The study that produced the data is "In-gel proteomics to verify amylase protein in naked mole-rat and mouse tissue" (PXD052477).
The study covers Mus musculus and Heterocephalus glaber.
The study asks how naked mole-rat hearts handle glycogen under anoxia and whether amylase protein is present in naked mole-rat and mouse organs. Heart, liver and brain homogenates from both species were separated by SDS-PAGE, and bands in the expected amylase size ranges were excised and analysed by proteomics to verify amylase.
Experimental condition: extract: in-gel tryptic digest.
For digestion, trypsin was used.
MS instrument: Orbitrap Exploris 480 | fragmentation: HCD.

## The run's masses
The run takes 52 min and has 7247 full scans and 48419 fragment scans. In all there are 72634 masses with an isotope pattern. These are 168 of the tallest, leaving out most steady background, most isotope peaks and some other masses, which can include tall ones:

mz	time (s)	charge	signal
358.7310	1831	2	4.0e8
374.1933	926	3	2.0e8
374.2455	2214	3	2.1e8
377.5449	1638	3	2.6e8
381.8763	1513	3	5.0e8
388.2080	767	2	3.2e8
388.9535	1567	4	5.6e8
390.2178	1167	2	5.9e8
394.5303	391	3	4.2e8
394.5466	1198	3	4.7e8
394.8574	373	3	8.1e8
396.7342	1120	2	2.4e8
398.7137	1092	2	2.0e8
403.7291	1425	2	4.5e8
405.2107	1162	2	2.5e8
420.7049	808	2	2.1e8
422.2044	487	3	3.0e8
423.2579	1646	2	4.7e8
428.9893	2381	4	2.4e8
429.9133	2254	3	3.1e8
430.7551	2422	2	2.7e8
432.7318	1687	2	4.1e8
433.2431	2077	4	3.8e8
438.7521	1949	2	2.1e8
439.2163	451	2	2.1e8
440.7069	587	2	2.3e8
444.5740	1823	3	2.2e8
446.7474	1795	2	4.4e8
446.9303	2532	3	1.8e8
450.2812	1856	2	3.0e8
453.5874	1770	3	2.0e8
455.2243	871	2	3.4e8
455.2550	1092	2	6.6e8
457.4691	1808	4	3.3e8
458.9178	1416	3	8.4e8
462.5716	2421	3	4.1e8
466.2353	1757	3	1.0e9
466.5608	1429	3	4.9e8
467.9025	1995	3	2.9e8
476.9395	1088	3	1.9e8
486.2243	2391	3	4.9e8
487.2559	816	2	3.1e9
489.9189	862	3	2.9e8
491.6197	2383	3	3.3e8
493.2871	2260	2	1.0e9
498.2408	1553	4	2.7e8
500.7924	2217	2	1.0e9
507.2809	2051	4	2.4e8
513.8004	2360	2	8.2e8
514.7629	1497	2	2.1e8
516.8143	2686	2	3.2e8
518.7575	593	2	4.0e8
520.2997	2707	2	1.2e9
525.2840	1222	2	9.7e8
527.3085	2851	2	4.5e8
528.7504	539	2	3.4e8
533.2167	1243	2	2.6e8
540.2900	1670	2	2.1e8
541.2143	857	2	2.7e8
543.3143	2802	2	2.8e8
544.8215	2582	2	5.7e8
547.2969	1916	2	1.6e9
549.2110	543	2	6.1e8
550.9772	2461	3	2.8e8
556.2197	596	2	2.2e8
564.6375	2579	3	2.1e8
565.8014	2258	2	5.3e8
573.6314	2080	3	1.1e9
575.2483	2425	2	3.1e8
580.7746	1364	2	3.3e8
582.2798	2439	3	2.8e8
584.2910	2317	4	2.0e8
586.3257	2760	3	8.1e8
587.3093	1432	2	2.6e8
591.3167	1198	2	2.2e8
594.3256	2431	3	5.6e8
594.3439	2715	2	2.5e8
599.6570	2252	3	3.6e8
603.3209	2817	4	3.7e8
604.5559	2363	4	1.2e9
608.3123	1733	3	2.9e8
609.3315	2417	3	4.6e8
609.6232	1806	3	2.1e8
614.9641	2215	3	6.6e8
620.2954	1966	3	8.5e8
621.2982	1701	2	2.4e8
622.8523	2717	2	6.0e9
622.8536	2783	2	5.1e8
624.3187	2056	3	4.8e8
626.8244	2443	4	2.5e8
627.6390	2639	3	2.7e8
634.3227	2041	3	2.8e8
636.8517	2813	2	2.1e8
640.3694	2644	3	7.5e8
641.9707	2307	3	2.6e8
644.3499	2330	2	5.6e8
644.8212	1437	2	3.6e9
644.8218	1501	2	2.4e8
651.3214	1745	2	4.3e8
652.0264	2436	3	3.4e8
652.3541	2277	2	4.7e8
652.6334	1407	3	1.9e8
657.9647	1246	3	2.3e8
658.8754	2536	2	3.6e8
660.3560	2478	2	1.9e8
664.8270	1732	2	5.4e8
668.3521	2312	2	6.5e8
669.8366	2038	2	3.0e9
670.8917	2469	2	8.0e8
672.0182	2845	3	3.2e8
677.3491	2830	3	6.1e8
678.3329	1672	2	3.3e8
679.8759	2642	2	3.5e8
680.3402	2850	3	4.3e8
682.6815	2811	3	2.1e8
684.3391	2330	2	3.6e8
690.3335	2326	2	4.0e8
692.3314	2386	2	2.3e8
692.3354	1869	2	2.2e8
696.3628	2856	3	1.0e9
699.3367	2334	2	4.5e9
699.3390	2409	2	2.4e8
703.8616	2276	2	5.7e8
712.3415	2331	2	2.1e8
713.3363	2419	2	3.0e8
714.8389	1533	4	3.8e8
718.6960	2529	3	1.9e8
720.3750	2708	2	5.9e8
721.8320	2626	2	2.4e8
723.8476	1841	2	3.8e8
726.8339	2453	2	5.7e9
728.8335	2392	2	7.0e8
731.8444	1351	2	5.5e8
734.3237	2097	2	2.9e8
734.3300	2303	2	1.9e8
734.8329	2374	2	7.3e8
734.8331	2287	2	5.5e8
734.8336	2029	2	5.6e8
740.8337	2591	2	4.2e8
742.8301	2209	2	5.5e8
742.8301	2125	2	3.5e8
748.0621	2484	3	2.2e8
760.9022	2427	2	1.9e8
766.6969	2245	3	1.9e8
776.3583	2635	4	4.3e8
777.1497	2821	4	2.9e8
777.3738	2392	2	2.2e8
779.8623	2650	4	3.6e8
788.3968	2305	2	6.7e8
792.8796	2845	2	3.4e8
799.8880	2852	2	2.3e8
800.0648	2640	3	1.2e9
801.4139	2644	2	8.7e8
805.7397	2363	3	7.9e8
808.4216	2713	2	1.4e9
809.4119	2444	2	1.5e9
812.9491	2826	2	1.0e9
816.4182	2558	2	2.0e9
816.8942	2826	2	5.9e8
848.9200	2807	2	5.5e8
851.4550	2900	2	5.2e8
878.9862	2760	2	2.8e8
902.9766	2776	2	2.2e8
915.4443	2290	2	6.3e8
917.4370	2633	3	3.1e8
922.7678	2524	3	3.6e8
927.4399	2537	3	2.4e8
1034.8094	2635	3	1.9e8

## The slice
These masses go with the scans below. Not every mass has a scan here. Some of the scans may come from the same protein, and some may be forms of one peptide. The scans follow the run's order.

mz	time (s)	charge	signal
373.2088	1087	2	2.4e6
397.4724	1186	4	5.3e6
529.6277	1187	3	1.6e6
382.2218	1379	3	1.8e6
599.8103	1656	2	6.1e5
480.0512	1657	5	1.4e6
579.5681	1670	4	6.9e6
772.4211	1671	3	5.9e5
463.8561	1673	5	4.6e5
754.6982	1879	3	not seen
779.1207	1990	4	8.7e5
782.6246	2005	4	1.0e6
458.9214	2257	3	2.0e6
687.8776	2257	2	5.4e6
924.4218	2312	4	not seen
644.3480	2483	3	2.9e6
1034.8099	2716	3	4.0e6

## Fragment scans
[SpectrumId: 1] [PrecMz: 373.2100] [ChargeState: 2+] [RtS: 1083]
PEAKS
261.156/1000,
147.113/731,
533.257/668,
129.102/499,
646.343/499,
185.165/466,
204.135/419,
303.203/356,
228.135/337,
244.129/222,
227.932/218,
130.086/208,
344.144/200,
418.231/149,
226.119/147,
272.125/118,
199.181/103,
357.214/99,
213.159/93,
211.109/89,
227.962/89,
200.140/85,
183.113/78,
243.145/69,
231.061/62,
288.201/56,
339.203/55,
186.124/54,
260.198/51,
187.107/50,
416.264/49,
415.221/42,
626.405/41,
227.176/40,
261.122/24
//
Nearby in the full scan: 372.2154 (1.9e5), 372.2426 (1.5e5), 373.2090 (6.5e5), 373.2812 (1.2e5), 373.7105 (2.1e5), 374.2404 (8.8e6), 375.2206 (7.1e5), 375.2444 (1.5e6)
Sequences that fit:
1) VLDDVGK, 99%
Annotation:
147.113: y1
204.135: y2
303.203: y3
418.231: y4
533.257: y5
646.343: y6
213.159: b2
129.102: y1-18
130.086: y1-17
186.124: y2-18
187.107: y2-17
185.165: a2
231.061: internal-DD
272.125: internal-DVG
344.144: internal-LDD

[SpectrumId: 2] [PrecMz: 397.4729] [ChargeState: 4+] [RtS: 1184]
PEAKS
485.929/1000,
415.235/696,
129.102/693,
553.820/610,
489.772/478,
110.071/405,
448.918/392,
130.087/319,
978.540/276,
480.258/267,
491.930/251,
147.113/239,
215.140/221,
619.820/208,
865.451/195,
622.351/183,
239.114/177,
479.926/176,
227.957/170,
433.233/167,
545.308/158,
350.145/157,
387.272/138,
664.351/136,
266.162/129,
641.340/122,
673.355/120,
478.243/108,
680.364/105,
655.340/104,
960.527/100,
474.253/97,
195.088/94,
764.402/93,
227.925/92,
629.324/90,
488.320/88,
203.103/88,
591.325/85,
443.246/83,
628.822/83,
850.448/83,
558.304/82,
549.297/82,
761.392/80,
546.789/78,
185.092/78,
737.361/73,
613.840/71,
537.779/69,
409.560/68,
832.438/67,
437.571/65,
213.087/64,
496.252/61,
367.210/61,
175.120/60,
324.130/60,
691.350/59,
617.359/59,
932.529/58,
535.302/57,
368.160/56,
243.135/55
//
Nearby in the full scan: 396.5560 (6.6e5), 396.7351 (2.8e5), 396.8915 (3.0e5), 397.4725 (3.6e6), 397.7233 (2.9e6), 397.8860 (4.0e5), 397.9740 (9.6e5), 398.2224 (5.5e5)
Sequences that fit:
1) IETHKLTFRENAK, 99%
Annotation:
147.113: y1
764.402: y6
865.451: y7
433.233: y7^2
978.540: y8
489.772: y8^2
553.820: y9^2
622.351: y10^2
415.235: y10^3
448.918: y11^3
491.930: y12^3
243.135: b2
129.102: y1-18
130.087: y1-17
960.527: y8-18
545.308: y9-17^2
613.840: y10-17^2
591.325: b5-18
215.140: a2
239.114: internal-TH
266.162: internal-HK
367.210: internal-THK
496.252: internal-ETHK
110.071: imm(H)

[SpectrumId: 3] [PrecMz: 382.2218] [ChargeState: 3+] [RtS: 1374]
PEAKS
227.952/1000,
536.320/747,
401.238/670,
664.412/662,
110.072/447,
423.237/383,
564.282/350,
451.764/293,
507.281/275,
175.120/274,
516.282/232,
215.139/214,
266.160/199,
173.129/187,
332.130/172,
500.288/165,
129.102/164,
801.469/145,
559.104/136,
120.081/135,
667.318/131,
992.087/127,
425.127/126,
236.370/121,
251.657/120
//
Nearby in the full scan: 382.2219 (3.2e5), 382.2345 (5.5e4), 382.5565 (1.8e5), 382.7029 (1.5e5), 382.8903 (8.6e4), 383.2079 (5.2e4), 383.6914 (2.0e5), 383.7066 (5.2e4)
Against scan 2, this peptide measures about 442.22 Da lighter. Shifted by that mass, divided by the ion's charge: that scan's y7 to 423.237 (y3 here), y8 to 536.320 (y4 here), y10^2 to 401.238 (y6^2 here).
Sequences that fit:
1) IETHKLTFR, 99%
Annotation:
175.120: y1
423.237: y3
536.320: y4
664.412: y5
801.469: y6
401.238: y6^2
451.764: y7^2
516.282: y8^2
507.281: y8-18^2
215.139: a2
266.160: internal-HK
110.072: imm(H)
120.081: imm(F)

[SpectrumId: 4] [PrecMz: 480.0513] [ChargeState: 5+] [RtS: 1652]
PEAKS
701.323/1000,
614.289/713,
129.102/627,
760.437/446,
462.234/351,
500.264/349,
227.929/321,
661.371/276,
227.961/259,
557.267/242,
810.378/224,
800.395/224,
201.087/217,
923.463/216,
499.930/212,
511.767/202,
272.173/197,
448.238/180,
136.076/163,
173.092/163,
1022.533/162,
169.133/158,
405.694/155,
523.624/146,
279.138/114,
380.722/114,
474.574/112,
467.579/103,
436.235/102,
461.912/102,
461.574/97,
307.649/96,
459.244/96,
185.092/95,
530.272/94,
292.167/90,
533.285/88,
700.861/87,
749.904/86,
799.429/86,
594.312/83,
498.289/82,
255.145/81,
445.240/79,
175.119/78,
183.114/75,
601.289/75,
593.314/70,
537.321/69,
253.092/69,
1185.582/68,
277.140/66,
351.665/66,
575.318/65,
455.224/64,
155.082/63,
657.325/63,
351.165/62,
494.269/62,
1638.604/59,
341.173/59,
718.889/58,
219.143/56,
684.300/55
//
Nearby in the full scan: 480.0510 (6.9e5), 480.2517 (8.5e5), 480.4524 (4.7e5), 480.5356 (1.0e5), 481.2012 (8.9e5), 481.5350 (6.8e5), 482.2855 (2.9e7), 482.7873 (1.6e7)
Sequences that fit:
1) AKTDHGAEIVYKSPVVSGDT(-18.01)SPR, 45%
2) AKTDHGAEIVYKSPVVSGDTS(-18.01)PR, 25%
3) AKTDHGAEIVYKSPVVSGD(-18.01)TSPR, 20%
The site of the modification is ambiguous.
Annotation, assuming the first:
175.119: y1
272.173: y2
557.267: y5
279.138: y5^2
614.289: y6
307.649: y6^2
701.323: y7
351.165: y7^2
800.395: y8
277.140: b5^2
341.173: b7^2
810.378: b8
405.694: b8^2
923.463: b9
462.234: b9^2
1022.533: b10
511.767: b10^2
1185.582: b11
700.861: b13^2
467.579: b13^3
499.930: b14^3
255.145: y2-17
684.300: y7-17
183.114: b2-17
173.092: internal-AE-28
185.092: internal-SP
201.087: internal-AE
253.092: internal-DH
292.167: internal-YK
136.076: imm(Y)
500.264: b14^3 M+1

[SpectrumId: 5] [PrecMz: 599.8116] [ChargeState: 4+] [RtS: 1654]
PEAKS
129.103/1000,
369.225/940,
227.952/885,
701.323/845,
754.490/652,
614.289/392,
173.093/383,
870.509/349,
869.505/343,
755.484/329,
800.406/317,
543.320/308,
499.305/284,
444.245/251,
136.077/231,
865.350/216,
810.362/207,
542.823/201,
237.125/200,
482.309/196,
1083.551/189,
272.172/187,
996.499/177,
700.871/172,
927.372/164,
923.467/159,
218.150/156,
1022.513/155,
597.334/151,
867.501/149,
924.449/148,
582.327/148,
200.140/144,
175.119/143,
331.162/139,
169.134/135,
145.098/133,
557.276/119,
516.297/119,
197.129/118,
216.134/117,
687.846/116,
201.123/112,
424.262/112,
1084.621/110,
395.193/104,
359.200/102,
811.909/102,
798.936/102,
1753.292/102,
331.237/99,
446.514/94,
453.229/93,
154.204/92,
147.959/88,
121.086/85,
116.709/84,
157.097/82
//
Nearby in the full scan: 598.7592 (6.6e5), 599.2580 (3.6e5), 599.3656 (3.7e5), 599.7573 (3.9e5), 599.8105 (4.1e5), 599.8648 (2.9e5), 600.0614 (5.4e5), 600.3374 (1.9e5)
Sequences that fit:
1) AKTDHGAEIVYKSPVVSGDT(-18.01)SPR, 55%
2) AKTDHGAEIVYKSPVVSGD(-18.01)TSPR, 25%
3) AKTDHGAEIVYKSPVVSGDTS(-18.01)PR, 5%
The site of the modification is ambiguous.
Annotation, assuming the first:
175.119: y1
272.172: y2
359.200: y3
557.276: y5
614.289: y6
701.323: y7
996.499: y10
1083.551: y11
687.846: y13^2
200.140: b2
810.362: b8
923.467: b9
1022.513: b10
700.871: b13^2
798.936: b15^2
453.229: b9-18^2
136.077: imm(Y)

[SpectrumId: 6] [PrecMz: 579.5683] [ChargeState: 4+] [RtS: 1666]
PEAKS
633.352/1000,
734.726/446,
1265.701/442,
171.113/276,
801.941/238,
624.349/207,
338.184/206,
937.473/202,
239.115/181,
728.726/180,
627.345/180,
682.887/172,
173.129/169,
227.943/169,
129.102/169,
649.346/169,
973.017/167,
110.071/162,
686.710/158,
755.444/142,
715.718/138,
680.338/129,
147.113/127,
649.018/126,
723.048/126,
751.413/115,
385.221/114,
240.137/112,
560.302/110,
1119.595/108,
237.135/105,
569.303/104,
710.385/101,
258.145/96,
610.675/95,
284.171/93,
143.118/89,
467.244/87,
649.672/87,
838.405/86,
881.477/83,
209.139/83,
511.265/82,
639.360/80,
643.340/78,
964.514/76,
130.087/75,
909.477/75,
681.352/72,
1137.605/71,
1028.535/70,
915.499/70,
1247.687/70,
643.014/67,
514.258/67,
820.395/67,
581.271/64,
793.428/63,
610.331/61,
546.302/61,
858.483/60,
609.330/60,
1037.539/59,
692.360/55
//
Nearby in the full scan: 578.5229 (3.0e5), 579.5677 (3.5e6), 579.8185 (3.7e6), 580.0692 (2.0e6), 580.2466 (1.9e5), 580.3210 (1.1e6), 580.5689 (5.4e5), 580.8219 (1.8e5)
Sequences that fit:
1) IGSLDNITHVPGGGNKKIETHK, 99%
Annotation:
147.113: y1
284.171: y2
385.221: y3
514.258: y4
627.345: y5
755.444: y6
1265.701: y12
633.352: y12^2
682.887: y13^2
751.413: y14^2
801.941: y15^2
858.483: y16^2
915.499: y17^2
610.675: y17^3
973.017: y18^2
649.018: y18^3
686.710: y19^3
715.718: y20^3
734.726: y21^3
171.113: b2
258.145: b3
129.102: y1-18
130.087: y1-17
609.330: y5-18
1247.687: y12-18
624.349: y12-18^2
793.428: y15-17^2
964.514: y18-17^2
240.137: b3-18
467.244: b9-18^2
143.118: a2
209.139: internal-HV-28
237.135: internal-HV
239.115: internal-TH
338.184: internal-THV
511.265: internal-PGGGNK
110.071: imm(H)

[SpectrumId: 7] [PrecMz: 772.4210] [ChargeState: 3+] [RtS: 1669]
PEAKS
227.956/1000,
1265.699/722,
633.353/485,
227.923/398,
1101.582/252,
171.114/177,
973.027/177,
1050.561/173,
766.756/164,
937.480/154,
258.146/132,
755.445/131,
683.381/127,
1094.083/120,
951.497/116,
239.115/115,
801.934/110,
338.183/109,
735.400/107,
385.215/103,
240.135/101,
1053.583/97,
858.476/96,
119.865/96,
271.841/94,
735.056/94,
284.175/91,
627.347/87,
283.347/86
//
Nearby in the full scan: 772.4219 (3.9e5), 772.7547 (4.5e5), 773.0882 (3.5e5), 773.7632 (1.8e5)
The same neutral mass as scan 6, at another charge and at about the same time. Shared peaks include scan 6's y3, y5, y6, y12, y12^2, y15^2, y16^2 and y18^2.
Sequences that fit:
1) IGSLDNITHVPGGGNKKIETHK, 99%
Annotation:
284.175: y2
385.215: y3
627.347: y5
755.445: y6
1265.699: y12
633.353: y12^2
801.934: y15^2
858.476: y16^2
973.027: y18^2
1101.582: y21^2
171.114: b2
258.146: b3
951.497: b9
1050.561: b10
240.135: b3-18
766.756: prec-17^3
239.115: internal-TH
338.183: internal-THV

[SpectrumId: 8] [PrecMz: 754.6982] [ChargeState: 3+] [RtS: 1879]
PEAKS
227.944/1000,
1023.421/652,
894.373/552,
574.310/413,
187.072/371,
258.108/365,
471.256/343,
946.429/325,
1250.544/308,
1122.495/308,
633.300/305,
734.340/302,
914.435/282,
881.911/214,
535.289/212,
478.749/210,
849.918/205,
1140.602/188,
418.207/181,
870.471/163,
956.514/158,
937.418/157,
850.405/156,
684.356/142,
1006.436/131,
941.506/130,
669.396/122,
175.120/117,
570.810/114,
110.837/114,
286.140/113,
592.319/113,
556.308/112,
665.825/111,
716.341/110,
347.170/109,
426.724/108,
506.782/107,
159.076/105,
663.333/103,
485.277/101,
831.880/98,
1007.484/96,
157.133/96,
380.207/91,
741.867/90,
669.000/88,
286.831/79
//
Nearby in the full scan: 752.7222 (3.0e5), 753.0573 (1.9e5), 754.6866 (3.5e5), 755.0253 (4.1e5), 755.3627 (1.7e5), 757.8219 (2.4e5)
Sequences that fit:
1) KVEGAALSNAAGAVEC(+57.02)TSQAGDR, 99%
Annotation:
175.120: y1
347.170: y3
418.207: y4
633.300: y6
734.340: y7
894.373: y8
1023.421: y9
1122.495: y10
1250.544: y12
485.277: b5
556.308: b6
669.396: b7
870.471: b9
941.506: b10
471.256: b10^2
506.782: b11^2
535.289: b12^2
1140.602: b13
570.810: b13^2
716.341: y7-18
849.918: b18-18^2
850.405: b18-17^2
914.435: b19-17^2
159.076: internal-EG-28
187.072: internal-EG
258.108: internal-EGA
286.140: internal-VEG

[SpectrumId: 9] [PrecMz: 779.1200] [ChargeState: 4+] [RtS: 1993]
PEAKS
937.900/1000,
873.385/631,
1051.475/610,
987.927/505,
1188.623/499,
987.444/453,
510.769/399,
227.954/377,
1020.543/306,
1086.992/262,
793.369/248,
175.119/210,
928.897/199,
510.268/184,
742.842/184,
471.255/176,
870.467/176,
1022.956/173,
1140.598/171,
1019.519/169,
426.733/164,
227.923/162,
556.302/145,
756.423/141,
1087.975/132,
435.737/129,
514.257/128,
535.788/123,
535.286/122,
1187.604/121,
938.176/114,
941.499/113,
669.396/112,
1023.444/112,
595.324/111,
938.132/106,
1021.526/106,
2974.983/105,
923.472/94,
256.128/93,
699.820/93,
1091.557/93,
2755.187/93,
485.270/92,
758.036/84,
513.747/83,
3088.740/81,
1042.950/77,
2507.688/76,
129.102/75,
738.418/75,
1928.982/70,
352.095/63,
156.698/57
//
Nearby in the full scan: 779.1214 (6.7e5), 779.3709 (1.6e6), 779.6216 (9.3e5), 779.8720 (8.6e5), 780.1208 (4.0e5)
Against scan 8, this peptide measures about 851.38 Da heavier. Recurring here: that scan's b6, b7, b9, b10, b10^2, b12^2, b13 and y1.
Sequences that fit:
1) KVEGAALSNAAGAVEC(+57.02)TSQAGDRGSVSSYDR, 99%
Annotation:
175.119: y1
513.747: y9^2
742.842: y14^2
793.369: y15^2
873.385: y16^2
937.900: y17^2
987.444: y18^2
1022.956: y19^2
1051.475: y20^2
1086.992: y21^2
485.270: b5
556.302: b6
669.396: b7
756.423: b8
870.467: b9
435.737: b9^2
941.499: b10
471.255: b10^2
535.286: b12^2
1140.598: b13
928.897: y17-18^2
1042.950: y20-17^2
738.418: b8-18
426.733: b9-18^2
535.788: b12^2 M+1

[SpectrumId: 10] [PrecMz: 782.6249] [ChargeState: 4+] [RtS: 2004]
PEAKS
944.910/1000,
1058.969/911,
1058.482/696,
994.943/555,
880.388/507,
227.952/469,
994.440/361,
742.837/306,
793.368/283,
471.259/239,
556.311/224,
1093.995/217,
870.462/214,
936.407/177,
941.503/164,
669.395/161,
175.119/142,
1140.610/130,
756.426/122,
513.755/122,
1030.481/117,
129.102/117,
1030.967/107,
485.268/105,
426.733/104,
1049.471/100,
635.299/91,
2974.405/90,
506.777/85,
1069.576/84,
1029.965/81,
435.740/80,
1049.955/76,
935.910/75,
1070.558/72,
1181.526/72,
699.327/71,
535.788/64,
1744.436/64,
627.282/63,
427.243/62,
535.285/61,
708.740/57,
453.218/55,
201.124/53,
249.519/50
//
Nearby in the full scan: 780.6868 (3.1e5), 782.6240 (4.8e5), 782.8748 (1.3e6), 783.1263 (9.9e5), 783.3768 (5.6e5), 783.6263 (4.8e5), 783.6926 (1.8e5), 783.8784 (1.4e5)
Relative to scan 9, this peptide measures about 14.02 Da heavier. Recurring here: that scan's b10, b10^2, b12^2, b13, y1, y9^2, y14^2 and y15^2. Moved by the same mass, divided by the ion's charge: that scan's y16^2 to 880.388, y17^2 to 944.910, y18^2 to 994.440, y19^2 to 1029.965, y20^2 to 1058.482.
Sequences that fit:
1) KVEGAALSNAAGAVEC(+71.04)TSQAGDRGSVSSYDR, 90%
Annotation:
175.119: y1
627.282: y5
513.755: y9^2
635.299: y12^2
699.327: y13^2
742.837: y14^2
793.368: y15^2
880.388: y16^2
944.910: y17^2
994.440: y18^2
1029.965: y19^2
1058.482: y20^2
1093.995: y21^2
485.268: b5
556.311: b6
669.395: b7
756.426: b8
870.462: b9
435.740: b9^2
941.503: b10
471.259: b10^2
506.777: b11^2
1069.576: b12
535.285: b12^2
1140.610: b13
1181.526: y11-17
935.910: y17-18^2
936.407: y17-17^2
1049.471: y20-18^2
1049.955: y20-17^2
426.733: b9-18^2
201.124: internal-LS
535.788: b12^2 M+1
994.943: y18^2 M+1

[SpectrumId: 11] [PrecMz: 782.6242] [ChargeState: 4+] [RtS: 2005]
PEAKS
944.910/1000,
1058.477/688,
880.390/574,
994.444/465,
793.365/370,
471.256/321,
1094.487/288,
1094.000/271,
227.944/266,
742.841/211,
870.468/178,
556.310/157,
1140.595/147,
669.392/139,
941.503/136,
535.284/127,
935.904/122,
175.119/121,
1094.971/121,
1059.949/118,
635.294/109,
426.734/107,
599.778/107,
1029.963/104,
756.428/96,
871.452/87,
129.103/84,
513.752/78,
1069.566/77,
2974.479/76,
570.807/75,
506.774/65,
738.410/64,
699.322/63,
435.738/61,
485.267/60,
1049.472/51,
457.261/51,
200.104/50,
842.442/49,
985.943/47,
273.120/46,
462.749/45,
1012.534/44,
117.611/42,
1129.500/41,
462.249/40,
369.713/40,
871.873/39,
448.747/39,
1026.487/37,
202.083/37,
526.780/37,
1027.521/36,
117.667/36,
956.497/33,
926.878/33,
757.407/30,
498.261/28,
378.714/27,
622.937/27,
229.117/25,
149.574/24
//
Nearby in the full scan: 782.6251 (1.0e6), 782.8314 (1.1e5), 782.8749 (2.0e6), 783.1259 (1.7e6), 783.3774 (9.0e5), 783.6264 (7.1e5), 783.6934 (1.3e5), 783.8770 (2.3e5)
The same precursor as scan 10 and at about the same time. The peaks in common include that scan's y14^2, y15^2, y16^2, y17^2, y18^2, y19^2, y20^2 and y21^2.
Sequences that fit:
1) KVEGAALSNAAGAVEC(+71.04)TSQAGDRGSVSSYDR, 90%
Annotation:
175.119: y1
1026.487: y9
513.752: y9^2
599.778: y11^2
635.294: y12^2
699.322: y13^2
742.841: y14^2
793.365: y15^2
880.390: y16^2
944.910: y17^2
994.444: y18^2
1029.963: y19^2
1058.477: y20^2
1094.000: y21^2
1129.500: y22^2
485.267: b5
556.310: b6
669.392: b7
756.428: b8
378.714: b8^2
870.468: b9
435.738: b9^2
941.503: b10
471.256: b10^2
1012.534: b11
506.774: b11^2
1069.566: b12
535.284: b12^2
1140.595: b13
570.807: b13^2
273.120: y2-17
871.873: y16-17^2
935.904: y17-18^2
985.943: y18-17^2
1049.472: y20-18^2
738.410: b8-18
369.713: b8-18^2
426.734: b9-18^2
462.249: b10-18^2
462.749: b10-17^2
498.261: b11-17^2
526.780: b12-17^2
200.104: internal-QA
202.083: internal-SN
229.117: internal-VE

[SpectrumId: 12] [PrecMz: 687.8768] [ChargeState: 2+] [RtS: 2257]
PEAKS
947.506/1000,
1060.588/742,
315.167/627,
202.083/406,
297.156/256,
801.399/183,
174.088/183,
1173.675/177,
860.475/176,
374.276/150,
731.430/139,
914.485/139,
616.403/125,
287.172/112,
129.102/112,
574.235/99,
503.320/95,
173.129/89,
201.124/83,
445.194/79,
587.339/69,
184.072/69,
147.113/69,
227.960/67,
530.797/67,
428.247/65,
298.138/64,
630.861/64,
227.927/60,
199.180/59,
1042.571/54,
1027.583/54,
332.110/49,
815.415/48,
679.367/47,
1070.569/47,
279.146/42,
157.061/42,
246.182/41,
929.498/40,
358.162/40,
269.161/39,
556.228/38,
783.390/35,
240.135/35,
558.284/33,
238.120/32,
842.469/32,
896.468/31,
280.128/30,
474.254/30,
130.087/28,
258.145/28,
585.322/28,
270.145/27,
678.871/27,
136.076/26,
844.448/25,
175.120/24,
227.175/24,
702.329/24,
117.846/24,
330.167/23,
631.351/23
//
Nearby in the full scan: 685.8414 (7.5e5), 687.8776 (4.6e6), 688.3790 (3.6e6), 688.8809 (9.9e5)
Sequences that fit:
1) NSLLSEDLEKVK, 99%
Annotation:
147.113: y1
246.182: y2
374.276: y3
503.320: y4
616.403: y5
731.430: y6
860.475: y7
947.506: y8
474.254: y8^2
1060.588: y9
530.797: y9^2
1173.675: y10
587.339: y10^2
630.861: y11^2
202.083: b2
315.167: b3
428.247: b4
129.102: y1-18
130.087: y1-17
842.469: y7-18
929.498: y8-18
1042.571: y9-18
184.072: b2-18
297.156: b3-18
298.138: b3-17
174.088: a2
287.172: a3
678.871: prec-18^2
679.367: prec-17^2
173.129: internal-SL-28
199.180: internal-LL-28
201.124: internal-SL
227.175: internal-LL
240.135: internal-EK-18
258.145: internal-EK
330.167: internal-LSE
332.110: internal-SED
358.162: internal-EDL
445.194: internal-LSED

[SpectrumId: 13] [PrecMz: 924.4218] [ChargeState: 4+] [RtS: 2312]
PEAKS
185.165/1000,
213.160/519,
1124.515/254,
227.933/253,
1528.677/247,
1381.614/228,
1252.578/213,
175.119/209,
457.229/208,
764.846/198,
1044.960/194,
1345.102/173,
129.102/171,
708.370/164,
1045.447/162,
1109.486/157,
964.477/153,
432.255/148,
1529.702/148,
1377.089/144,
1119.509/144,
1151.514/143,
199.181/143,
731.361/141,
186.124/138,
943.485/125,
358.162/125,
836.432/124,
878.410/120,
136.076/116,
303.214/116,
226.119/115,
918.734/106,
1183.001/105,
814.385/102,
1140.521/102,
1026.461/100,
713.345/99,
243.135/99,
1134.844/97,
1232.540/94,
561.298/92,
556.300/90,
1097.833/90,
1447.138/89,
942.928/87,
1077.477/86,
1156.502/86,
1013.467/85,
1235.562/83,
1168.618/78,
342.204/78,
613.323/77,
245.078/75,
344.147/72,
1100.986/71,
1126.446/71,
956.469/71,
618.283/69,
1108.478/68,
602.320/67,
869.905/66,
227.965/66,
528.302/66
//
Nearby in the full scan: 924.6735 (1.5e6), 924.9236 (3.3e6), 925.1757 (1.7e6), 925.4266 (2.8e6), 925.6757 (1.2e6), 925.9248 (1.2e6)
Sequences that fit:
1) VLDDVGKN(+0.98)TPQYMESMEQVFEQC(+57.02)QQFEEKR picked at isotope +1, 85%
Annotation:
175.119: y1
303.214: y2
432.255: y3
561.298: y4
708.370: y5
836.432: y6
964.477: y7
1124.515: y8
1252.578: y9
1381.614: y10
1528.677: y11
764.846: y11^2
814.385: y12^2
878.410: y13^2
942.928: y14^2
213.160: b2
943.485: b9
1235.562: y9-17
618.283: y9-17^2
869.905: y13-17^2
185.165: a2
186.124: internal-GK
226.119: internal-PQ
344.147: internal-LDD
136.076: imm(Y)

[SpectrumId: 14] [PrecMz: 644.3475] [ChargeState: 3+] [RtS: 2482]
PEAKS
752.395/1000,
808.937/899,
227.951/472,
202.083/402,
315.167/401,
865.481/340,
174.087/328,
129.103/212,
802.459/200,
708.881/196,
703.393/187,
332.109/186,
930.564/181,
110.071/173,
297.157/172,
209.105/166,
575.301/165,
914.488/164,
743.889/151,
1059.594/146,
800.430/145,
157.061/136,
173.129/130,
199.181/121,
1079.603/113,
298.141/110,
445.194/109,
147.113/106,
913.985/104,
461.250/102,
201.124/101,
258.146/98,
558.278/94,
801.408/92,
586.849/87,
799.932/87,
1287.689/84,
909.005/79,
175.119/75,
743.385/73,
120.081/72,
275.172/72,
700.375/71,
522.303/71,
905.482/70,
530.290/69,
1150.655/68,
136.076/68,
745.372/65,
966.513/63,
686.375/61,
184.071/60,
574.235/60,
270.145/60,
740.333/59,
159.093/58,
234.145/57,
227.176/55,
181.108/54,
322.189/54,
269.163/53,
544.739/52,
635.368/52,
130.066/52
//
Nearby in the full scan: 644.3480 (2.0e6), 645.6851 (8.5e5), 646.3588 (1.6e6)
Compared with scan 12, this peptide measures about 556.28 Da heavier. Recurring here: that scan's b2, b3 and y1. Shifted by that mass, divided by the ion's charge: scan 12's y2 to 802.459 (y6 here), y3 to 930.564 (y7 here), y4 to 1059.594 (y8 here), y8^2 to 752.395 (y12^2 here), y9^2 to 808.937 (y13^2 here).
Sequences that fit:
1) NSLLSEDLEKVKNWQK, 99%
Annotation:
147.113: y1
275.172: y2
461.250: y3
575.301: y4
703.393: y5
802.459: y6
930.564: y7
1059.594: y8
586.849: y9^2
708.881: y11^2
752.395: y12^2
808.937: y13^2
865.481: y14^2
909.005: y15^2
202.083: b2
315.167: b3
129.103: y1-18
258.146: y2-17
558.278: y4-17
700.375: y11-17^2
743.385: y12-18^2
743.889: y12-17^2
799.932: y13-18^2
800.430: y13-17^2
184.071: b2-18
297.157: b3-18
298.141: b3-17
174.087: a2
173.129: internal-SL-28
199.181: internal-LL-28
201.124: internal-SL
227.176: internal-LL
332.109: internal-SED
445.194: internal-LSED
159.093: imm(W)

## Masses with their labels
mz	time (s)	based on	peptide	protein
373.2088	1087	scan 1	VLDDVGK	Pacsin1
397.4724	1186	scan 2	IETHKLTFRENAK	Mapt
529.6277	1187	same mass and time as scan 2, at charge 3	IETHKLTFRENAK	Mapt
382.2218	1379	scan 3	IETHKLTFR	Mapt
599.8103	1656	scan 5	AKTDHGAEIVYKSPVVSGDT(-18.01)SPR (site uncertain)	Mapt
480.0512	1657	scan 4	AKTDHGAEIVYKSPVVSGDT(-18.01)SPR (site uncertain)	Mapt
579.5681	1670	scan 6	IGSLDNITHVPGGGNKKIETHK	Mapt
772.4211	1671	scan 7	IGSLDNITHVPGGGNKKIETHK	Mapt
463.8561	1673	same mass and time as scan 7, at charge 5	IGSLDNITHVPGGGNKKIETHK	Mapt
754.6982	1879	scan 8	KVEGAALSNAAGAVEC(+57.02)TSQAGDR	Pacsin1
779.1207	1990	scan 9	KVEGAALSNAAGAVEC(+57.02)TSQAGDRGSVSSYDR	Pacsin1
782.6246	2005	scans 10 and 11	KVEGAALSNAAGAVEC(+71.04)TSQAGDRGSVSSYDR	Pacsin1
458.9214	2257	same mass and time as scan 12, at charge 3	NSLLSEDLEKVK	Pacsin1
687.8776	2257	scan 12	NSLLSEDLEKVK	Pacsin1
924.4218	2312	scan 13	VLDDVGKN(+0.98)TPQYMESMEQVFEQC(+57.02)QQFEEKR picked at isotope +1	Pacsin1
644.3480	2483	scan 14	NSLLSEDLEKVKNWQK	Pacsin1
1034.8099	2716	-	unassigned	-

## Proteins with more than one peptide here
- Scans 1, 8, 9, 10, 11, 12, 13 and 14: 6 peptides of Protein kinase C and casein kinase substrate in neurons protein 1 (Pacsin1, A0AAX6P9P7, Heterocephalus glaber). These scans cover residues 103-118, 212-241 and 322-352 of its 444 residues.
- Scans 2, 3, 4, 5, 6 and 7: 4 peptides of Microtubule-associated protein tau (Mapt, P10637, Mus musculus). These scans cover residues 646-698 of its 733 residues.